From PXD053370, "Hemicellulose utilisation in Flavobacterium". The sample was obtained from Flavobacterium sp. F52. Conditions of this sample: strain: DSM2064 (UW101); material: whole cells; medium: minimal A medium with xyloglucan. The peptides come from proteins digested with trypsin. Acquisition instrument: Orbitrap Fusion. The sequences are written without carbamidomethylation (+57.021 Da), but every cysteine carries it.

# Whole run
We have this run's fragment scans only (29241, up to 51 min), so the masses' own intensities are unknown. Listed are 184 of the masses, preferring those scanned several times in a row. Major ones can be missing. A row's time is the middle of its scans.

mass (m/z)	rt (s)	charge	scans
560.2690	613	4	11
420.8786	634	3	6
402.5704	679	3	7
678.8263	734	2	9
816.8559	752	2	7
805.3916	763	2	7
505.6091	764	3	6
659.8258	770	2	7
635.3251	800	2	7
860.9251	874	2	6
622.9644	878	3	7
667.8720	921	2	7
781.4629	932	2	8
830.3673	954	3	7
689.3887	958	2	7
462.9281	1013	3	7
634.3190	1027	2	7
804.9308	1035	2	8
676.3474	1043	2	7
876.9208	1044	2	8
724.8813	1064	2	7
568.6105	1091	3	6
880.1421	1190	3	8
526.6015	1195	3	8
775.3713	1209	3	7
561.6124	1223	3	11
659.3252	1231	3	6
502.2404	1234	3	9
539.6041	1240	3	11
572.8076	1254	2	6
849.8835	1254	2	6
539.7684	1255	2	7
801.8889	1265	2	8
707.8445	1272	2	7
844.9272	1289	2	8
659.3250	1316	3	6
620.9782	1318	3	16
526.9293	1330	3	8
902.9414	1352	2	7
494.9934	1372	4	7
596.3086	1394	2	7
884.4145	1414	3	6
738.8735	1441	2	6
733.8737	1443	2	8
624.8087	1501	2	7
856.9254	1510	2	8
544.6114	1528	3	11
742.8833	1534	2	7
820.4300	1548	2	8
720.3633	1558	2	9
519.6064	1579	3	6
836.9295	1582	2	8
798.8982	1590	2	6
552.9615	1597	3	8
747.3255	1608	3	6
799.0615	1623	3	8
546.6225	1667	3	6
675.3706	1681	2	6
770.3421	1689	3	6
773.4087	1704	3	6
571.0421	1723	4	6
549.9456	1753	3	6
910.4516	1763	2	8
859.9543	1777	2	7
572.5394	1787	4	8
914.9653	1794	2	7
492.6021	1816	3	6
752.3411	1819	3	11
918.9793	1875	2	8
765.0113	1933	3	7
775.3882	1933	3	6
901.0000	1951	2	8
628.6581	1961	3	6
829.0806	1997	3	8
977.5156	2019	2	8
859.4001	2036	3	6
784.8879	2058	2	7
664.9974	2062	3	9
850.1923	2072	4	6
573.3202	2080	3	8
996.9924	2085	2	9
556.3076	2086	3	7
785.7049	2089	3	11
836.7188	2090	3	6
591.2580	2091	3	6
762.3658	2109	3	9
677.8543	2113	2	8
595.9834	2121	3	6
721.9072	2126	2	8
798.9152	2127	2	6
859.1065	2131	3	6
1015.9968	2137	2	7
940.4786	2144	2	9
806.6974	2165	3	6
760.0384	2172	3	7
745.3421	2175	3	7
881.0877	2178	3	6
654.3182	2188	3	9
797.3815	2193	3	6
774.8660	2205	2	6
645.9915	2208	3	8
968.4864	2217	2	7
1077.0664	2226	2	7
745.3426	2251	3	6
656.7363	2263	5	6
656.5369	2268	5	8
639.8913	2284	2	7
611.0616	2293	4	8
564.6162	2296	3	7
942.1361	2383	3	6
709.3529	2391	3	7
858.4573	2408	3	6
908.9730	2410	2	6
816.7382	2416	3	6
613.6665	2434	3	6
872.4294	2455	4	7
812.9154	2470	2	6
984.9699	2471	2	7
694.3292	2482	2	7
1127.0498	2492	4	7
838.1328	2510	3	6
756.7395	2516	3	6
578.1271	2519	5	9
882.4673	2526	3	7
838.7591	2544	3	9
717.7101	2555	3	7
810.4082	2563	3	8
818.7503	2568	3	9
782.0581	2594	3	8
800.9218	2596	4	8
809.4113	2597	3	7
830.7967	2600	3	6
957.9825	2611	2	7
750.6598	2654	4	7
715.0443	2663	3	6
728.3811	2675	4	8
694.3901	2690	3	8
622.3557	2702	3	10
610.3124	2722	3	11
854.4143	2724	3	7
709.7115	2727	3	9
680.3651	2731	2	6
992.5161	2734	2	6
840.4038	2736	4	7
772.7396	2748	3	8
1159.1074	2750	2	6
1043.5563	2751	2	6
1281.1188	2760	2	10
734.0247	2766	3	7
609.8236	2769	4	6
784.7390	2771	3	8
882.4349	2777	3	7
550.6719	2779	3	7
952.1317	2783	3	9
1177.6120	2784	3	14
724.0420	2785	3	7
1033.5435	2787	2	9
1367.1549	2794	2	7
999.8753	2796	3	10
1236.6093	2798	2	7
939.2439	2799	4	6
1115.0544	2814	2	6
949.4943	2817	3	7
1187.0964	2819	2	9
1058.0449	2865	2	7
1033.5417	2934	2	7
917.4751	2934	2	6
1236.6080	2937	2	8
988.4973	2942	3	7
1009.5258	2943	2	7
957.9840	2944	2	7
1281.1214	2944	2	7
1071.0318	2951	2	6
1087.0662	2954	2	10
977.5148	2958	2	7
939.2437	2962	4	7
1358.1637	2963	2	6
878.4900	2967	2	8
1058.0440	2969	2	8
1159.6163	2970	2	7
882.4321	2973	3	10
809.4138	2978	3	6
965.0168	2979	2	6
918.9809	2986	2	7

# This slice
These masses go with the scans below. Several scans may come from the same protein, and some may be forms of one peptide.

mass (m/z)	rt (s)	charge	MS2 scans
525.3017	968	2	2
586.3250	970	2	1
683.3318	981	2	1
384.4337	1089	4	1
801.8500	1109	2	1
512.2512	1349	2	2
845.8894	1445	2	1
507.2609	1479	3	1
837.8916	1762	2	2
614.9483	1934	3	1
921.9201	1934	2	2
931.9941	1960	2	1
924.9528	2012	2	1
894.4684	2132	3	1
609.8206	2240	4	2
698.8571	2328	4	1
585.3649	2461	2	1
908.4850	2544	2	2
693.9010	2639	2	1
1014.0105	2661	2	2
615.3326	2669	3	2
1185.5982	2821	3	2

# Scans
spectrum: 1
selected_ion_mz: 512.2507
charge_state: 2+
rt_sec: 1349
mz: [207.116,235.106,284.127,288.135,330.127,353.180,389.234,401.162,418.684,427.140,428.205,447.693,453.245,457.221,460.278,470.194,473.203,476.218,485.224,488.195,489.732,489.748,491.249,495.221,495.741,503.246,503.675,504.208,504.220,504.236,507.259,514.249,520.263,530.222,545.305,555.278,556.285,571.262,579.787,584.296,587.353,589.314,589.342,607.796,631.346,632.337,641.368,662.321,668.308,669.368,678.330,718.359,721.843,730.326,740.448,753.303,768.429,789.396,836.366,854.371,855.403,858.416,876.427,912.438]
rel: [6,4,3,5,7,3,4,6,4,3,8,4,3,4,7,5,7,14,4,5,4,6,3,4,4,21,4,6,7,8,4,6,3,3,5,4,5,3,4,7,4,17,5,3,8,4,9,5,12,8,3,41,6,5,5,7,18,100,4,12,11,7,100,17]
Annotation: 207.12: a2, 235.11: b2, 288.14: b3-H2O, 330.13: AEE internal, 389.23: y3, 401.16: AEEA internal, 460.28: y4, 503.25: precursor-H2O²⁺, 589.31: y5, 718.36: y6, 789.40: y7, 858.42: y8-H2O, 876.43: y8
Proposed sequence: FSAEEALEK (99%)

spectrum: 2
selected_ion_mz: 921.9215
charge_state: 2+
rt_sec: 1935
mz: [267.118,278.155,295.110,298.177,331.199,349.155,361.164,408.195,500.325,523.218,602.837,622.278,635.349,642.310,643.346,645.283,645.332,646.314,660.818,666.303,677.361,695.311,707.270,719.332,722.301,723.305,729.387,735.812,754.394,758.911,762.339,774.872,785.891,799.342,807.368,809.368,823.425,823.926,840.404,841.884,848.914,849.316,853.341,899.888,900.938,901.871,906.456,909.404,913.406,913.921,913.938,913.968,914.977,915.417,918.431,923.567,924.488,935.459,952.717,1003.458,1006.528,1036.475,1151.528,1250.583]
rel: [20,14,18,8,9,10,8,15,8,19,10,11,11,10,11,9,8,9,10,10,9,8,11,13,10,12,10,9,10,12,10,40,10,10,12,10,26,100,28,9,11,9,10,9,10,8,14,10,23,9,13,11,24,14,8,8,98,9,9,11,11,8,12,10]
Annotation: 267.12: a2, 278.16: y2, 295.11: b2, 408.20: b3, 523.22: b4, 622.28: b5, 660.82: y11²⁺, 722.30: y6, 774.87: y13²⁺, 807.37: b7, 840.40: y14²⁺, 913.41: precursor-NH3²⁺, 918.43: b8-NH3, 935.46: b8, 1036.48: y8, 1250.58: b10
Proposed sequence: YMIDVANKWEEGEMK (99%)

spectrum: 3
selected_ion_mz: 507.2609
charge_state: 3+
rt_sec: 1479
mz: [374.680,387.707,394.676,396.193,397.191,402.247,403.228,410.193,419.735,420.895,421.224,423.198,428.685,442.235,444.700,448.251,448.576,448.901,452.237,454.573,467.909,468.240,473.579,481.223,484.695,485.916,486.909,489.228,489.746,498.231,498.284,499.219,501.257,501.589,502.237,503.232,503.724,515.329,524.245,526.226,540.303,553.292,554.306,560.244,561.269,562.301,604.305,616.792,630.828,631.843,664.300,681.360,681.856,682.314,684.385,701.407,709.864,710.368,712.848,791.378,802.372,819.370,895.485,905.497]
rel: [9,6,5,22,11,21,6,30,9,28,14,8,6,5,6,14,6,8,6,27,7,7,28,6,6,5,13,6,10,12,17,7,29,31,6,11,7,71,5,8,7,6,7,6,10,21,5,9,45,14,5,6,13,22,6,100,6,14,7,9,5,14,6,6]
Annotation: 397.19: b4, 402.25: y3, 410.19: b8²⁺, 419.74: y6²⁺, 423.20: HEVG internal, 448.25: y7²⁺, 454.57: y11³⁺, 473.58: y12³⁺, 498.23: a5, 501.26: precursor-H2O³⁺, 501.59: precursor-NH3³⁺, 503.23: b9²⁺, 515.33: y4, 526.23: b5, 553.29: y9-H2O²⁺, 562.30: y9²⁺, 616.79: b11²⁺, 630.83: y10²⁺, 664.30: b7-H2O, 681.36: y11²⁺, 682.31: b7, 684.39: y5-NH3, 701.41: y5, 709.86: y12²⁺, 791.38: a8, 819.37: b8, 895.49: y7
Proposed sequence: TGTHEVGHWLNLR (99%)

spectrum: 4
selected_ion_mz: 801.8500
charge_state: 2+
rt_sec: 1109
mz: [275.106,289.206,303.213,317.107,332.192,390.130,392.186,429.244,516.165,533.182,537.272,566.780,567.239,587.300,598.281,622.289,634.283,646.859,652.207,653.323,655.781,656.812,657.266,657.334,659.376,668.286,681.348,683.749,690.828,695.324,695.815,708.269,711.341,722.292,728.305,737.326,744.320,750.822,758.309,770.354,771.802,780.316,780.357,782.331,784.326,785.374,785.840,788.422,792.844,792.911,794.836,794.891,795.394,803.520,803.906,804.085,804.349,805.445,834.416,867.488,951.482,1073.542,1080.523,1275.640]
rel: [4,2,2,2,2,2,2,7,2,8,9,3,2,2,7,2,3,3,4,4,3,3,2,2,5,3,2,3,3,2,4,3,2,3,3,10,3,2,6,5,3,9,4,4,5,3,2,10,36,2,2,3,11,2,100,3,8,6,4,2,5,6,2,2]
Annotation: 303.21: y2, 390.13: b3-H2O, 598.28: y9²⁺, 652.21: b5, 659.38: y5, 737.33: y11²⁺, 788.42: y6, 792.84: precursor-H2O²⁺, 951.48: y7, 1080.52: y8
Proposed sequence: EYDDEYENEIRK (99%)

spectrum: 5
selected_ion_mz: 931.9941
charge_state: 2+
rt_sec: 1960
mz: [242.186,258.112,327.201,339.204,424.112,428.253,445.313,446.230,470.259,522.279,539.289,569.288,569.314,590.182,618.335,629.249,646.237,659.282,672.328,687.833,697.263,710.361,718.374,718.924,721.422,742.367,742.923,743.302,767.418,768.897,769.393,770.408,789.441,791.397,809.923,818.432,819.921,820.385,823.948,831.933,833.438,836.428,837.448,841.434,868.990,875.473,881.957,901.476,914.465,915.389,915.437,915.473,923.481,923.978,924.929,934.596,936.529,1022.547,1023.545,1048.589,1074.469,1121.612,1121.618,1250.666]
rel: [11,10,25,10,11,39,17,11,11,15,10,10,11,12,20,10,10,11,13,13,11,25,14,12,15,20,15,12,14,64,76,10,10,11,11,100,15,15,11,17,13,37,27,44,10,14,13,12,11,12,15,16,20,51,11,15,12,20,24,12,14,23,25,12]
Annotation: 327.20: b3, 428.25: b4, 445.31: y4, 718.37: y13²⁺, 721.42: y6, 742.37: b7, 768.90: y14²⁺, 769.39: y14²⁺ isotope, 809.92: y15-NH3²⁺, 818.43: y15²⁺, 841.43: b8, 923.48: precursor-NH3²⁺, 1022.55: y9, 1023.55: y9 isotope, 1121.62: y10
Proposed sequence: NLVTGEQVSVDFEGLKK (85%)

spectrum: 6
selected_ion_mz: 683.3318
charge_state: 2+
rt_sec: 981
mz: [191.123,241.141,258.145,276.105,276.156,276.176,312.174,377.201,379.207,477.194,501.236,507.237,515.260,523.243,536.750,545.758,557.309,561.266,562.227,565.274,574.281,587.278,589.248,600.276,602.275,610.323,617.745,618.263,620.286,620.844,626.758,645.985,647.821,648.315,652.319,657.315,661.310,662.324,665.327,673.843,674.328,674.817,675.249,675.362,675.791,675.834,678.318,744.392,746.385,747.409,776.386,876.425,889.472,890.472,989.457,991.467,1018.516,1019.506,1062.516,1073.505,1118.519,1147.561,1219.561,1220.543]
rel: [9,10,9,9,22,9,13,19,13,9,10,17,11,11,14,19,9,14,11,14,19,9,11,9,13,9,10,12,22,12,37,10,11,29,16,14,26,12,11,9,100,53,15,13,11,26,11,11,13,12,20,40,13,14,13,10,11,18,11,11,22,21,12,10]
Annotation: 258.15: y2-H2O, 276.16: y2, 377.20: y3, 477.19: b4, 536.75: b9-H2O²⁺, 545.76: b9²⁺, 565.27: y9-H2O²⁺, 574.28: y9²⁺, 602.28: y5-H2O, 620.29: y5, 647.82: y10²⁺, 674.33: precursor-H2O²⁺, 674.82: precursor-NH3²⁺, 746.39: b6, 776.39: y6, 889.47: y7, 890.47: y7 isotope, 989.46: b8, 1018.52: y8, 1073.51: b9-NH3, 1147.56: y9, 1219.56: b10
Proposed sequence: AFEELRENTEK (99%)

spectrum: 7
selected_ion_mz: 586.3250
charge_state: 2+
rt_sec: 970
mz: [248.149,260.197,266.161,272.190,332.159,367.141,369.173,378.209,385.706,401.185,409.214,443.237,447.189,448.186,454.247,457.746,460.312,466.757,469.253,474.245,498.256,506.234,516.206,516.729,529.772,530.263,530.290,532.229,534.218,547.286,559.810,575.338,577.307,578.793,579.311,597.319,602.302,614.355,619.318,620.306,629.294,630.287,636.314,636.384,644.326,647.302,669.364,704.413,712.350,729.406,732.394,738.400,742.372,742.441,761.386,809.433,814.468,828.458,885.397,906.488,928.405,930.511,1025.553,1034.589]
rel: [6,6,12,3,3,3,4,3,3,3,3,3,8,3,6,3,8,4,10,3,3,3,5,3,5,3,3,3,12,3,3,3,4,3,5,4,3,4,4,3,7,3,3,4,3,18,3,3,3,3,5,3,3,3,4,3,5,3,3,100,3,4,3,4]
Annotation: 248.15: b2-H2O, 260.20: y2, 266.16: b2, 332.16: PAY internal, 447.19: PAYD internal, 460.31: y4, 534.22: PAYDS internal, 575.34: y5, 579.31: b5-H2O, 597.32: b5, 647.30: PAYDSI internal, 712.35: b6, 738.40: y6, 809.43: y7, 906.49: y8, 1025.55: b9, 1034.59: y9
Proposed sequence: HKPAYDSILK (99%)

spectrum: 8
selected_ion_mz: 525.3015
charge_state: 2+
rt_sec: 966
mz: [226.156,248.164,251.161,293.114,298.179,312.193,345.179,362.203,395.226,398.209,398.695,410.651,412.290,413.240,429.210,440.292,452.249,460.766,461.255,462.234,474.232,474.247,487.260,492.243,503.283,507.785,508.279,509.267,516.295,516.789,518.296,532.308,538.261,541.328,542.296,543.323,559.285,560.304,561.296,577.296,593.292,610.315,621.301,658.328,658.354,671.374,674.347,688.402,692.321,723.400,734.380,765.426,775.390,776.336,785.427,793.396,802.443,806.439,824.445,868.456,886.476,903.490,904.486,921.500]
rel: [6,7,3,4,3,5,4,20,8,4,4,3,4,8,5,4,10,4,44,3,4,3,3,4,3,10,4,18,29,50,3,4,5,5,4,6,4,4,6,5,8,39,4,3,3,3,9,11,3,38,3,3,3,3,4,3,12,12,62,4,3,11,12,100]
Annotation: 226.16: b2, 248.16: y2, 312.19: PTI internal, 345.18: y3-NH3, 362.20: y3, 412.29: a4, 413.24: PTIT internal, 440.29: b4, 452.25: b8²⁺, 461.26: y8²⁺, 492.24: y4-NH3, 509.27: y4, 516.30: precursor-H2O²⁺, 516.79: precursor-NH3²⁺, 541.33: b5, 560.30: PTITF internal, 593.29: y5-NH3, 610.32: y5, 671.37: b6-NH3, 674.35: PTITFN internal, 688.40: b6, 723.40: y6, 785.43: b7-NH3, 802.44: b7, 806.44: y7-H2O, 824.45: y7, 886.48: b8-NH3, 903.49: b8, 904.49: y8-NH3, 921.50: y8
Proposed sequence: KPTITFNTK (99%)

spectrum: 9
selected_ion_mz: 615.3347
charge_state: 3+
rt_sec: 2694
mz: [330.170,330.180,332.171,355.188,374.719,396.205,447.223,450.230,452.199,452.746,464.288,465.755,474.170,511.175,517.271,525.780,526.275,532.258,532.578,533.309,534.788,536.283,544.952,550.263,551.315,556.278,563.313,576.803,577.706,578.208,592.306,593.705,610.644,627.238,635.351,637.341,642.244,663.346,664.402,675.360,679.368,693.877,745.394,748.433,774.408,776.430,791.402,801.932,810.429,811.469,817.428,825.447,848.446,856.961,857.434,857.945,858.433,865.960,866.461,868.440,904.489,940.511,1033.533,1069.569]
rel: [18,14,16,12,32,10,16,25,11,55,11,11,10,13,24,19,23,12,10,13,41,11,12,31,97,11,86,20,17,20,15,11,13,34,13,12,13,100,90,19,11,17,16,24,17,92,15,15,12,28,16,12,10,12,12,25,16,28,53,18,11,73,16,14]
Annotation: 452.75: b8²⁺, 464.29: y4, 517.27: b9²⁺, 525.78: y9-H2O²⁺, 526.28: y9-NH3²⁺, 532.26: b5-H2O, 533.31: y5-H2O, 534.79: y9²⁺, 550.26: b5, 551.32: y5, 635.35: a6, 663.35: b6, 664.40: y6, 748.43: a7, 776.43: b7, 811.47: y7, 817.43: y14²⁺, 856.96: y15-H2O²⁺, 857.43: y15-NH3²⁺, 865.96: y15²⁺, 866.46: y15²⁺ isotope, 904.49: b8, 940.51: y8, 1033.53: b9
Proposed sequence: IPSHDLIQEFISLGFK (99%)

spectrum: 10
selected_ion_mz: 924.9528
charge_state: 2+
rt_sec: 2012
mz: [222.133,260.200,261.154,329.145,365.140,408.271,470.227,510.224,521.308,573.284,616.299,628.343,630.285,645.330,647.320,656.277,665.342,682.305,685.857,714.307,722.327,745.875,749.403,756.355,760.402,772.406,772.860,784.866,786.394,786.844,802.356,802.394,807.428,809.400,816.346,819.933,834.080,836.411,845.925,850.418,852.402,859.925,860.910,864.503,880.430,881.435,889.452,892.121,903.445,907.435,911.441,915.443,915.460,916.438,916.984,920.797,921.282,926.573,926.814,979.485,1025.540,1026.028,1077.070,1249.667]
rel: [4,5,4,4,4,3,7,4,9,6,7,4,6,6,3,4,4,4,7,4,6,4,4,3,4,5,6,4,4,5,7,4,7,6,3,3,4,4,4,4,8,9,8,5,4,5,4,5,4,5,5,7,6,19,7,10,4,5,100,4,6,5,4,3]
Annotation: 260.20: y2, 470.23: b4-NH3, 521.31: y4, 573.28: y9-NH3²⁺, 616.30: b5, 786.84: b13-NH3²⁺, 802.36: b7, 852.40: y14-NH3²⁺, 860.91: y14²⁺, 915.44: b8, 916.44: precursor-NH3²⁺
Proposed sequence: KQETEADLYSYNFLK (90%)

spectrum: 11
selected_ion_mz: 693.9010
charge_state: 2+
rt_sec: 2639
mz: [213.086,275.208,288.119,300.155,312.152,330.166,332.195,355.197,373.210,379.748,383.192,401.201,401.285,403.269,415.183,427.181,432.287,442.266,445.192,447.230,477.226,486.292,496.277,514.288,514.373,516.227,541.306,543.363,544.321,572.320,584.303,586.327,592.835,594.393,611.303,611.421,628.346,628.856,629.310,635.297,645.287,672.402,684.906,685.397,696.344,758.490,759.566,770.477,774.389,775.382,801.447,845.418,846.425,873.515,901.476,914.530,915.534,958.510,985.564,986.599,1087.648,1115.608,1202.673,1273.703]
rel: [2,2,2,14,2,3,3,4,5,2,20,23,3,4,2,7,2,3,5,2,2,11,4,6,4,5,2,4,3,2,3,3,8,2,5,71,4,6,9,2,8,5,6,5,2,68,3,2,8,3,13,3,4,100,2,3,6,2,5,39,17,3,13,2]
Annotation: 288.12: ADT internal, 300.16: b3, 312.15: DTL-H2O internal, 330.17: DTL internal, 379.75: y6²⁺, 383.19: b4-H2O, 401.20: b4, 401.29: y3, 445.19: DTLD internal, 486.29: a5, 496.28: b5-H2O, 514.29: b5, 514.37: y4, 544.32: y9²⁺, 592.84: y10-H2O²⁺, 594.39: y5-NH3, 611.30: b6-H2O, 611.42: y5, 628.35: y11-H2O²⁺, 629.31: b6, 758.49: y6, 873.52: y7, 986.60: y8, 1087.65: y9, 1202.67: y10, 1273.70: y11
Proposed sequence: LADTLDFPLLIR (90%)

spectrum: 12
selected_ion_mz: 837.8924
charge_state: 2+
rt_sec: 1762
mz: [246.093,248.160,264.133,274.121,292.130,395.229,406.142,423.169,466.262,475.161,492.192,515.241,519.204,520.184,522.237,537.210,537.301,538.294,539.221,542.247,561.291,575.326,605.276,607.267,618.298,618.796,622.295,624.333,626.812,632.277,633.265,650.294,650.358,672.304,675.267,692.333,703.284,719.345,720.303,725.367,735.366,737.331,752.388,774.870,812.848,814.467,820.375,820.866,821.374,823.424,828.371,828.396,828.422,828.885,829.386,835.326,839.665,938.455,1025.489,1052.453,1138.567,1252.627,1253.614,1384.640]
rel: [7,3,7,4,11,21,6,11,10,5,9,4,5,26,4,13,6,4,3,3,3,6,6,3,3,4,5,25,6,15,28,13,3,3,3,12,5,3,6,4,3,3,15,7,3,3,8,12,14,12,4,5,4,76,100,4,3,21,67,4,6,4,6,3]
Annotation: 248.16: y2, 264.13: a2, 274.12: b2-H2O, 292.13: b2, 395.23: y3, 406.14: b3-NH3, 423.17: b3, 466.26: y4, 519.20: b4-H2O, 520.18: b4-NH3, 522.24: YMNL internal, 537.21: b4, 537.30: y5, 618.30: y12-NH3²⁺, 618.80: y12-NH3²⁺ isotope, 624.33: y6, 626.81: y12²⁺, 632.28: b5-H2O, 633.27: b5-NH3, 650.29: b5, 692.33: y13²⁺, 720.30: b6-NH3, 735.37: y7-NH3, 737.33: b6, 752.39: y7, 823.42: y8, 828.89: precursor-H2O²⁺, 829.39: precursor-NH3²⁺, 835.33: b7-NH3, 938.46: y9, 1025.49: y10, 1138.57: y11, 1252.63: y12
Proposed sequence: QYMNLSDAQSAAFTK (99%)

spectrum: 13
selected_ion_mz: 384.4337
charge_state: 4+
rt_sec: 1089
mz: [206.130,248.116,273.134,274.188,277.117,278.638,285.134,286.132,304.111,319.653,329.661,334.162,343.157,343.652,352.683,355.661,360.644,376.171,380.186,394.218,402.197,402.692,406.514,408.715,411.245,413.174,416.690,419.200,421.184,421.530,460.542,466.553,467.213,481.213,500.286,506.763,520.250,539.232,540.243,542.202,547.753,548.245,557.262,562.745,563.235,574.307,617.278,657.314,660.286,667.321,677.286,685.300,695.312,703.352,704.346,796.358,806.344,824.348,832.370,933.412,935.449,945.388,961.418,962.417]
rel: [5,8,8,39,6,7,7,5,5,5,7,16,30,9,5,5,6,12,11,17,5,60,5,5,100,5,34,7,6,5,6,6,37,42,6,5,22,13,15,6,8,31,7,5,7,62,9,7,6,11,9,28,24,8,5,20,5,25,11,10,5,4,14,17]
Annotation: 206.13: y3²⁺, 274.19: y2, 277.12: EF internal, 278.64: b4²⁺, 285.13: b2, 343.16: b5²⁺, 394.22: y3-NH3, 411.25: y3, 416.69: b6²⁺, 421.18: b9³⁺, 466.55: y10³⁺, 481.21: b7²⁺, 539.23: b4-NH3, 547.75: y8²⁺, 548.25: FRDE internal, 562.75: b8²⁺, 574.31: y4, 617.28: y9-NH3²⁺, 657.31: a5, 685.30: b5, 703.35: y5, 832.37: b6, 961.42: b7, 962.42: b7 isotope
Proposed sequence: HFRDEFEYHVR (99%)
Source protein: NADH-quinone oxidoreductase subunit F (SAMN02927916_0702, A0ABY0L8Y9, Flavobacterium anhuiense)

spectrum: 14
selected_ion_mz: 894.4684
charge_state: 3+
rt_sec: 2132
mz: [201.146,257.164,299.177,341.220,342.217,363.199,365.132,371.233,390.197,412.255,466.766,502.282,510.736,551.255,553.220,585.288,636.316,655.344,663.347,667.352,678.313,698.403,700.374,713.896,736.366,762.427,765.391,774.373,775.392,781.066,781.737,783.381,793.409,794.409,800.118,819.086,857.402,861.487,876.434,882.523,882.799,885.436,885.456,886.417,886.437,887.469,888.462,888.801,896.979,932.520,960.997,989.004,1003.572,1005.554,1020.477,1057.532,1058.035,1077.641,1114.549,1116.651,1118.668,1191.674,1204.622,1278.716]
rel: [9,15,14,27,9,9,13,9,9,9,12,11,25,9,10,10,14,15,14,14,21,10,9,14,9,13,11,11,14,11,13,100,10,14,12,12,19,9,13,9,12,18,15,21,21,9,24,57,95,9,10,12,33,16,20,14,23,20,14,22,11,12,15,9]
Annotation: 341.22: b3, 390.20: y3, 466.77: b9²⁺, 502.28: b10²⁺, 510.74: y8²⁺, 655.34: y5, 678.31: y11²⁺, 698.40: b14-H2O²⁺, 762.43: b7, 774.37: y13-H2O²⁺, 781.07: y21³⁺, 783.38: y13²⁺, 857.40: y7, 861.49: b8, 888.46: precursor-H2O³⁺, 888.80: precursor-NH3³⁺, 932.52: b9, 989.00: y18²⁺, 1003.57: b10, 1020.48: y8, 1057.53: y19²⁺, 1058.04: y19²⁺ isotope, 1114.55: y20²⁺, 1116.65: b11
Proposed sequence: NLIINHGVAAIPISTFYSDHKDQK (99%)

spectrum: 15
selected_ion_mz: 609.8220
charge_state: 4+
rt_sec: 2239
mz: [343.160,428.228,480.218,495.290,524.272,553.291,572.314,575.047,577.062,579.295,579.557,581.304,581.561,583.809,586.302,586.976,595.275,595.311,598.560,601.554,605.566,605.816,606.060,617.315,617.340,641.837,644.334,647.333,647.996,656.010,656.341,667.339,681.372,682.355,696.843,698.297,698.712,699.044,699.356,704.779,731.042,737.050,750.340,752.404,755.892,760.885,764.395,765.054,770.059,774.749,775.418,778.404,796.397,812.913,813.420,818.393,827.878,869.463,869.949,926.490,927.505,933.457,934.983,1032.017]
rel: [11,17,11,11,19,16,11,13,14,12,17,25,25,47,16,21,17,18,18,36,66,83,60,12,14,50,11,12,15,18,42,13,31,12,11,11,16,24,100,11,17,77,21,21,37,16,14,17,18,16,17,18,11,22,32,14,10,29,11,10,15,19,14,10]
Annotation: 343.16: b3, 428.23: y10³⁺, 480.22: NIDH internal, 495.29: y4, 553.29: b5-NH3, 605.57: precursor-NH3⁴⁺, 605.82: precursor-NH3⁴⁺ isotope, 641.84: y10²⁺, 648.00: b16³⁺, 656.01: y16³⁺, 681.37: y5, 698.71: y17³⁺, 699.04: y17³⁺ isotope, 737.05: y18³⁺, 752.40: b13²⁺, 755.89: y12²⁺, 774.75: y19³⁺, 796.40: y6, 812.91: y13²⁺, 813.42: y13²⁺ isotope, 869.46: y14²⁺, 869.95: b15-NH3²⁺, 926.49: b8, 933.46: y7
Proposed sequence: NIDKVEINIDHVIHDWGYKK (99%)

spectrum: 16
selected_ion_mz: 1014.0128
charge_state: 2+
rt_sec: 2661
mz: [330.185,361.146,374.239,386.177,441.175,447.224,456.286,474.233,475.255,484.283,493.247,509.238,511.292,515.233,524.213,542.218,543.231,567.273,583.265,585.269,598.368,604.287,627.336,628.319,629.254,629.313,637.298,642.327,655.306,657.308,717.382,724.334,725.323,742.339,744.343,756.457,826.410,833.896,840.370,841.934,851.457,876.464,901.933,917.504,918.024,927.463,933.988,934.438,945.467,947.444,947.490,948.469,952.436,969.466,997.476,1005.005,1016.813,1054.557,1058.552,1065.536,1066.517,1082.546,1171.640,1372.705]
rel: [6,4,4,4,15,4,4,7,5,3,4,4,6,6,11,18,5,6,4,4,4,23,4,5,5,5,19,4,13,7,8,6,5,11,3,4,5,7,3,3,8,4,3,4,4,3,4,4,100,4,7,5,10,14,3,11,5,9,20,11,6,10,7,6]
Annotation: 441.18: b3, 475.26: y4, 524.21: b4-H2O, 542.22: b4, 585.27: PMIEN internal, 604.29: y5, 637.30: b5-H2O, 655.31: b5, 717.38: y6, 724.33: b6-H2O, 742.34: b6, 841.93: y15-H2O²⁺, 927.46: y8-H2O, 945.47: y8, 952.44: b8-NH3, 969.47: b8, 1005.01: precursor-H2O²⁺, 1054.56: a9, 1058.55: y9, 1065.54: b9-NH3, 1082.55: b9, 1171.64: y10, 1372.71: y12
Proposed sequence: YYNTLSNLLPMIENVDK (99%)

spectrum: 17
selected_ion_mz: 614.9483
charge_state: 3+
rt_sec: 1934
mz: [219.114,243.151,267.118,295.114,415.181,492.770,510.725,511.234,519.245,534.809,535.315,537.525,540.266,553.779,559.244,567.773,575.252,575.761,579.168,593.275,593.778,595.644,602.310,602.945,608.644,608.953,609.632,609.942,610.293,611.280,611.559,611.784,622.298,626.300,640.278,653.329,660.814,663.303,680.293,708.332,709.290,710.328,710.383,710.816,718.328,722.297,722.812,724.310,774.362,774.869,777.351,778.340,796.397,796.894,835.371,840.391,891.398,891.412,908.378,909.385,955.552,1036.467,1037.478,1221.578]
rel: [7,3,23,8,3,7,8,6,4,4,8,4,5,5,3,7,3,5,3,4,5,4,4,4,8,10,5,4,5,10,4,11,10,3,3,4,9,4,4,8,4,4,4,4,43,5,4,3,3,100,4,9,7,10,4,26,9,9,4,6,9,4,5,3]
Same neutral mass as scan 2, at another charge and at about the same time. Shared peaks include scan 2's b2, y6, y8, y11²⁺, y13²⁺ and y14²⁺.
Annotation: 267.12: a2, 295.11: b2, 575.25: y5-H2O, 575.76: y9²⁺, 608.95: precursor-H2O³⁺, 611.28: y10²⁺, 611.78: y10²⁺ isotope, 660.81: y11²⁺, 718.33: y12²⁺, 722.30: y6, 774.87: y13²⁺, 840.39: y14²⁺, 908.38: y7, 1036.47: y8, 1037.48: y8 isotope
Proposed sequence: YMIDVANKWEEGEMK (99%)

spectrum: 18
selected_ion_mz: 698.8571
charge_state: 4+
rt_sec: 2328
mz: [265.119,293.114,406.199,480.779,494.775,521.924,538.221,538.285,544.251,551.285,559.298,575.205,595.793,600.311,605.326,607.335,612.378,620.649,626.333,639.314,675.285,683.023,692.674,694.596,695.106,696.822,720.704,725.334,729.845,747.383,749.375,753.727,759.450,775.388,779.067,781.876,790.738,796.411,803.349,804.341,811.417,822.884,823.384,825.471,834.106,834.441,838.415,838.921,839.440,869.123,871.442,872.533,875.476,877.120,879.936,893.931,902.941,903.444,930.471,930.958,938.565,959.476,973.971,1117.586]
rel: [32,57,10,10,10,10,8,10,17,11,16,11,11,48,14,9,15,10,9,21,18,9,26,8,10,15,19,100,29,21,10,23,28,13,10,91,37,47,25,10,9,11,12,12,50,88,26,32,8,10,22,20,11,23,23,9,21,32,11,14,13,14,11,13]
Annotation: 265.12: a2, 293.11: b2, 406.20: b3, 494.78: b8²⁺, 538.29: y9²⁺, 559.30: b9²⁺, 595.79: y10²⁺, 600.31: y5, 607.34: b10-NH3²⁺, 639.31: y11²⁺, 694.60: precursor-NH3⁴⁺, 696.82: y12²⁺, 720.70: y19³⁺, 725.33: y13²⁺, 747.38: y6, 753.73: y20³⁺, 781.88: y14²⁺, 796.41: y21³⁺, 834.11: y22³⁺, 834.44: y22³⁺ isotope, 838.42: y15²⁺, 838.92: y15²⁺ isotope, 877.12: y23³⁺, 893.93: y16-H2O²⁺, 902.94: y16²⁺, 903.44: y16²⁺ isotope, 959.48: b17²⁺, 1117.59: b9
Proposed sequence: YEIQVNKLEILGDSDAEKFPMQPK (99%)

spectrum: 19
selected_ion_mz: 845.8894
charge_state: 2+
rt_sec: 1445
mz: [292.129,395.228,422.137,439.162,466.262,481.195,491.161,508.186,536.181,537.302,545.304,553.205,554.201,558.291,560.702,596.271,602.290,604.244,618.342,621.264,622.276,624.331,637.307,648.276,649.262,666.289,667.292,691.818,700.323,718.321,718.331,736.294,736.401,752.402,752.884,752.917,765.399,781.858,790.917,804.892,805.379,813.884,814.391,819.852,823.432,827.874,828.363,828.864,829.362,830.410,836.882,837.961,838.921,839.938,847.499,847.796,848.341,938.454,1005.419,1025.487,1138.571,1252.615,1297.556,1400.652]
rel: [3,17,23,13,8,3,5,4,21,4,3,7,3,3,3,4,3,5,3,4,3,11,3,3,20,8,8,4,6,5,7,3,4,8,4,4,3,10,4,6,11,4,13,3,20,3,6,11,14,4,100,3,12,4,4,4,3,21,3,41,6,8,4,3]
Against scan 12, the neutral mass is about 15.99 Da heavier. Shared peaks include scan 12's y4, y5, y6, y8, y9, y10, y11 and y12. Moved by the same mass, divided by the ion's charge: scan 12's b3 to 439.16, b4 to 553.21, b5 to 666.29, y13²⁺ to 700.32.
Annotation: 292.13: b2, 395.23: y3, 422.14: b3-NH3, 439.16: b3, 466.26: y4, 536.18: b4-NH3, 537.30: y5, 553.21: b4, 602.29: b5-CH4SO, 624.33: y6, 648.28: b5-H2O, 649.26: b5-NH3, 666.29: b5, 691.82: y13-NH3²⁺, 700.32: y13²⁺, 736.29: b6-NH3, 781.86: y14²⁺, 813.88: precursor-CH4SO²⁺, 823.43: y8, 836.88: precursor-H2O²⁺, 938.45: y9, 1025.49: y10, 1138.57: y11, 1252.62: y12
Proposed sequence: QYM(+15.99)NLSDAQSAAFTK (99%)

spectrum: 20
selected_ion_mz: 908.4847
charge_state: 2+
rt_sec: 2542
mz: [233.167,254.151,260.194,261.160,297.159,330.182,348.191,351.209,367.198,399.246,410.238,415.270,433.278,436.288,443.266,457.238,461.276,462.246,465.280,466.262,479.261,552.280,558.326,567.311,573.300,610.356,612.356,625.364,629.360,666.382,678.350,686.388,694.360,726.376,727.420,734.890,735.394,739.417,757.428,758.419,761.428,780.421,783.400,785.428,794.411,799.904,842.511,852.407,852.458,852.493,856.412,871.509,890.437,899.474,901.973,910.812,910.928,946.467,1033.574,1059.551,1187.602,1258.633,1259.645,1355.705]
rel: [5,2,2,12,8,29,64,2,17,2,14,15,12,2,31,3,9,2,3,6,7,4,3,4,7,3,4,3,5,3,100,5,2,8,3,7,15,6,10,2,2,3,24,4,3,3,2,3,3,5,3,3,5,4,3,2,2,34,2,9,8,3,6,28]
Annotation: 233.17: a2, 261.16: b2, 330.18: b3-H2O, 348.19: b3, 367.20: y3, 410.24: PAGAI internal, 433.28: a4, 443.27: b4-H2O, 461.28: b4, 466.26: y4, 558.33: b5, 573.30: PAGAIY internal, 629.36: b6, 678.35: y13²⁺, 686.39: b7, 726.38: y6, 734.89: y14²⁺, 739.42: b8-H2O, 757.43: b8, 783.40: y7, 852.49: b9-H2O, 899.47: precursor-H2O²⁺, 946.47: y8, 1033.57: b10, 1059.55: y9, 1187.60: y11, 1258.63: y12, 1355.71: y13
Proposed sequence: LFSLPAGAIYGPYVYGK (99%)

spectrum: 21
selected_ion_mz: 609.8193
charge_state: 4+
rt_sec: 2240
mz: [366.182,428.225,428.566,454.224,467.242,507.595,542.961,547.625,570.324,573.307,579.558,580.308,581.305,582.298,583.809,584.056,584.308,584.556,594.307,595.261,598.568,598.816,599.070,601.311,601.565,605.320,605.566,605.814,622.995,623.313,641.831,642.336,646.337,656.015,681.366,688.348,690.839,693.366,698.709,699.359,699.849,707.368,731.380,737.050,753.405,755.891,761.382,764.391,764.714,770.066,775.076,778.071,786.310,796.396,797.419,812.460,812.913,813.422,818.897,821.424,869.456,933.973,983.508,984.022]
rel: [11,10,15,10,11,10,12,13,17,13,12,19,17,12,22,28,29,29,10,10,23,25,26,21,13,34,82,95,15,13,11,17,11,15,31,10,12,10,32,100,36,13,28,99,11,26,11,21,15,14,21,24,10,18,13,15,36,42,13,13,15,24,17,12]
Same precursor as scan 15 and at about the same time. The peaks in common include scan 15's y10²⁺, y10³⁺, y12²⁺, y13²⁺, y14²⁺, y16³⁺, y17³⁺ and y18³⁺.
Annotation: 428.23: y10³⁺, 454.22: b4-NH3, 547.63: b14³⁺, 570.32: b5, 573.31: y9²⁺, 605.32: precursor-H2O⁴⁺, 605.57: precursor-NH3⁴⁺, 605.81: precursor-NH3⁴⁺ isotope, 623.00: y15³⁺, 641.83: y10²⁺, 642.34: y10²⁺ isotope, 646.34: b11²⁺, 656.02: y16³⁺, 681.37: y5, 690.84: y11-NH3²⁺, 698.71: y17³⁺, 699.36: b6, 737.05: y18³⁺, 755.89: y12²⁺, 796.40: y6, 812.46: b7, 812.91: y13²⁺, 813.42: y13²⁺ isotope, 869.46: y14²⁺, 933.97: y15²⁺, 983.51: y16²⁺
Proposed sequence: NIDKVEINIDHVIHDWGYKK (99%)

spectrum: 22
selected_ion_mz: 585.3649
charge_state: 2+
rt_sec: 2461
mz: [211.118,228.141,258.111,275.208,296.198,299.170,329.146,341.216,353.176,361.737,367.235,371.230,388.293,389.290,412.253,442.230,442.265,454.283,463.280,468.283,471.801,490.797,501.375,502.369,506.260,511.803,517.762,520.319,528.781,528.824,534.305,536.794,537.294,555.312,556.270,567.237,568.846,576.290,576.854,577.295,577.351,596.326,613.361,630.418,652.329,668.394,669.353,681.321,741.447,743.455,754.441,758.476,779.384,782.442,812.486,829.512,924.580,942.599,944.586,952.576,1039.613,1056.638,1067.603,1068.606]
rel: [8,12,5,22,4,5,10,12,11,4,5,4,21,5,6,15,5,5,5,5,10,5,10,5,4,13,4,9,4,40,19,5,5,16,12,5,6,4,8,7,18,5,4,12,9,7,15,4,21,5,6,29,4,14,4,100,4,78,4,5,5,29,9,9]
Annotation: 275.21: y2, 299.17: NLA internal, 329.15: AQE internal, 341.22: b3, 371.23: y6-NH3²⁺, 388.29: y3, 412.25: b4, 442.23: LAQE internal, 471.80: y8²⁺, 501.38: y4, 528.82: y9²⁺, 576.85: precursor-NH3²⁺, 630.42: y5, 652.33: b6-NH3, 669.35: b6, 741.45: y6-NH3, 754.44: a7, 758.48: y6, 782.44: b7, 812.49: y7-NH3, 829.51: y7, 924.58: y8-H2O, 942.60: y8, 1039.61: y9-NH3, 1056.64: y9
Proposed sequence: INLAQEIIKK (99%)

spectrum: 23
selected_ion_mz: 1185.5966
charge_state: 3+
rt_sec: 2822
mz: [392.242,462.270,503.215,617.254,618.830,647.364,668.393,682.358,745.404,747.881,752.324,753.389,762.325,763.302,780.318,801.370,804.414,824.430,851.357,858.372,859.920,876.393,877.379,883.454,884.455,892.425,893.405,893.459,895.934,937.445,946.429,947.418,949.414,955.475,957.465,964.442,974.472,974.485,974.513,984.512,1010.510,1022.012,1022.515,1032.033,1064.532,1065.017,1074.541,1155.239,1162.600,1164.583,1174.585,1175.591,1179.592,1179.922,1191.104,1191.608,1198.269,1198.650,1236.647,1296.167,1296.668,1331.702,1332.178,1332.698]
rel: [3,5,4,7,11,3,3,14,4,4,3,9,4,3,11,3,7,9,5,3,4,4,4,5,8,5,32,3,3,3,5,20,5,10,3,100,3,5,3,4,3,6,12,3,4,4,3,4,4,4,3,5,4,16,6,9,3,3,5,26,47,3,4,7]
Annotation: 462.27: y4, 503.22: b4, 617.25: b5, 618.83: y12²⁺, 682.36: y6, 747.88: y15²⁺, 752.32: a6, 753.39: y7, 762.33: b6-H2O, 763.30: b6-NH3, 780.32: b6, 804.41: y16²⁺, 824.43: y8, 876.39: b7-NH3, 883.45: y18²⁺, 893.41: b7, 946.43: b8-H2O, 947.42: b8-NH3, 955.48: y9, 964.44: b8, 974.49: y20-NH3²⁺, 1064.53: y21²⁺, 1162.60: y23²⁺, 1174.59: b10, 1175.59: b10 isotope, 1179.59: precursor-H2O³⁺, 1179.92: precursor-NH3³⁺, 1191.10: y24²⁺, 1191.61: y24²⁺ isotope, 1236.65: y12, 1296.17: y26²⁺, 1296.67: y26²⁺ isotope, 1331.70: y27²⁺
Proposed sequence: EEIMNYLAPLGPVYQAGTLSGNPLAMAAGYAMLK (99%)

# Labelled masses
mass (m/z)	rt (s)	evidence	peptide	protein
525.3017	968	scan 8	KPTITFNTK	-
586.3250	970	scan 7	HKPAYDSILK	-
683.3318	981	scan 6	AFEELRENTEK	-
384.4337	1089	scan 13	HFRDEFEYHVR	NADH-quinone oxidoreductase subunit F (A0ABY0L8Y9)
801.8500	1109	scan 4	EYDDEYENEIRK	-
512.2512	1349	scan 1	FSAEEALEK	-
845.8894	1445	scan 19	QYM(+15.99)NLSDAQSAAFTK	-
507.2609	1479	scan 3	TGTHEVGHWLNLR	-
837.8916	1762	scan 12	QYMNLSDAQSAAFTK	-
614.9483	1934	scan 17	YMIDVANKWEEGEMK	-
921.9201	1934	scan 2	YMIDVANKWEEGEMK	-
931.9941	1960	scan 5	NLVTGEQVSVDFEGLKK	-
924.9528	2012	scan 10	KQETEADLYSYNFLK	-
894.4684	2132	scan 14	NLIINHGVAAIPISTFYSDHKDQK	-
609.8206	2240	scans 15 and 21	NIDKVEINIDHVIHDWGYKK	-
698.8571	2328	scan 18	YEIQVNKLEILGDSDAEKFPMQPK	-
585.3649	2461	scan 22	INLAQEIIKK	-
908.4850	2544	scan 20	LFSLPAGAIYGPYVYGK	-
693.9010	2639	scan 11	LADTLDFPLLIR	-
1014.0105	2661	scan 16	YYNTLSNLLPMIENVDK	-
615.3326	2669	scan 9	IPSHDLIQEFISLGFK	-
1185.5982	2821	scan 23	EEIMNYLAPLGPVYQAGTLSGNPLAMAAGYAMLK	-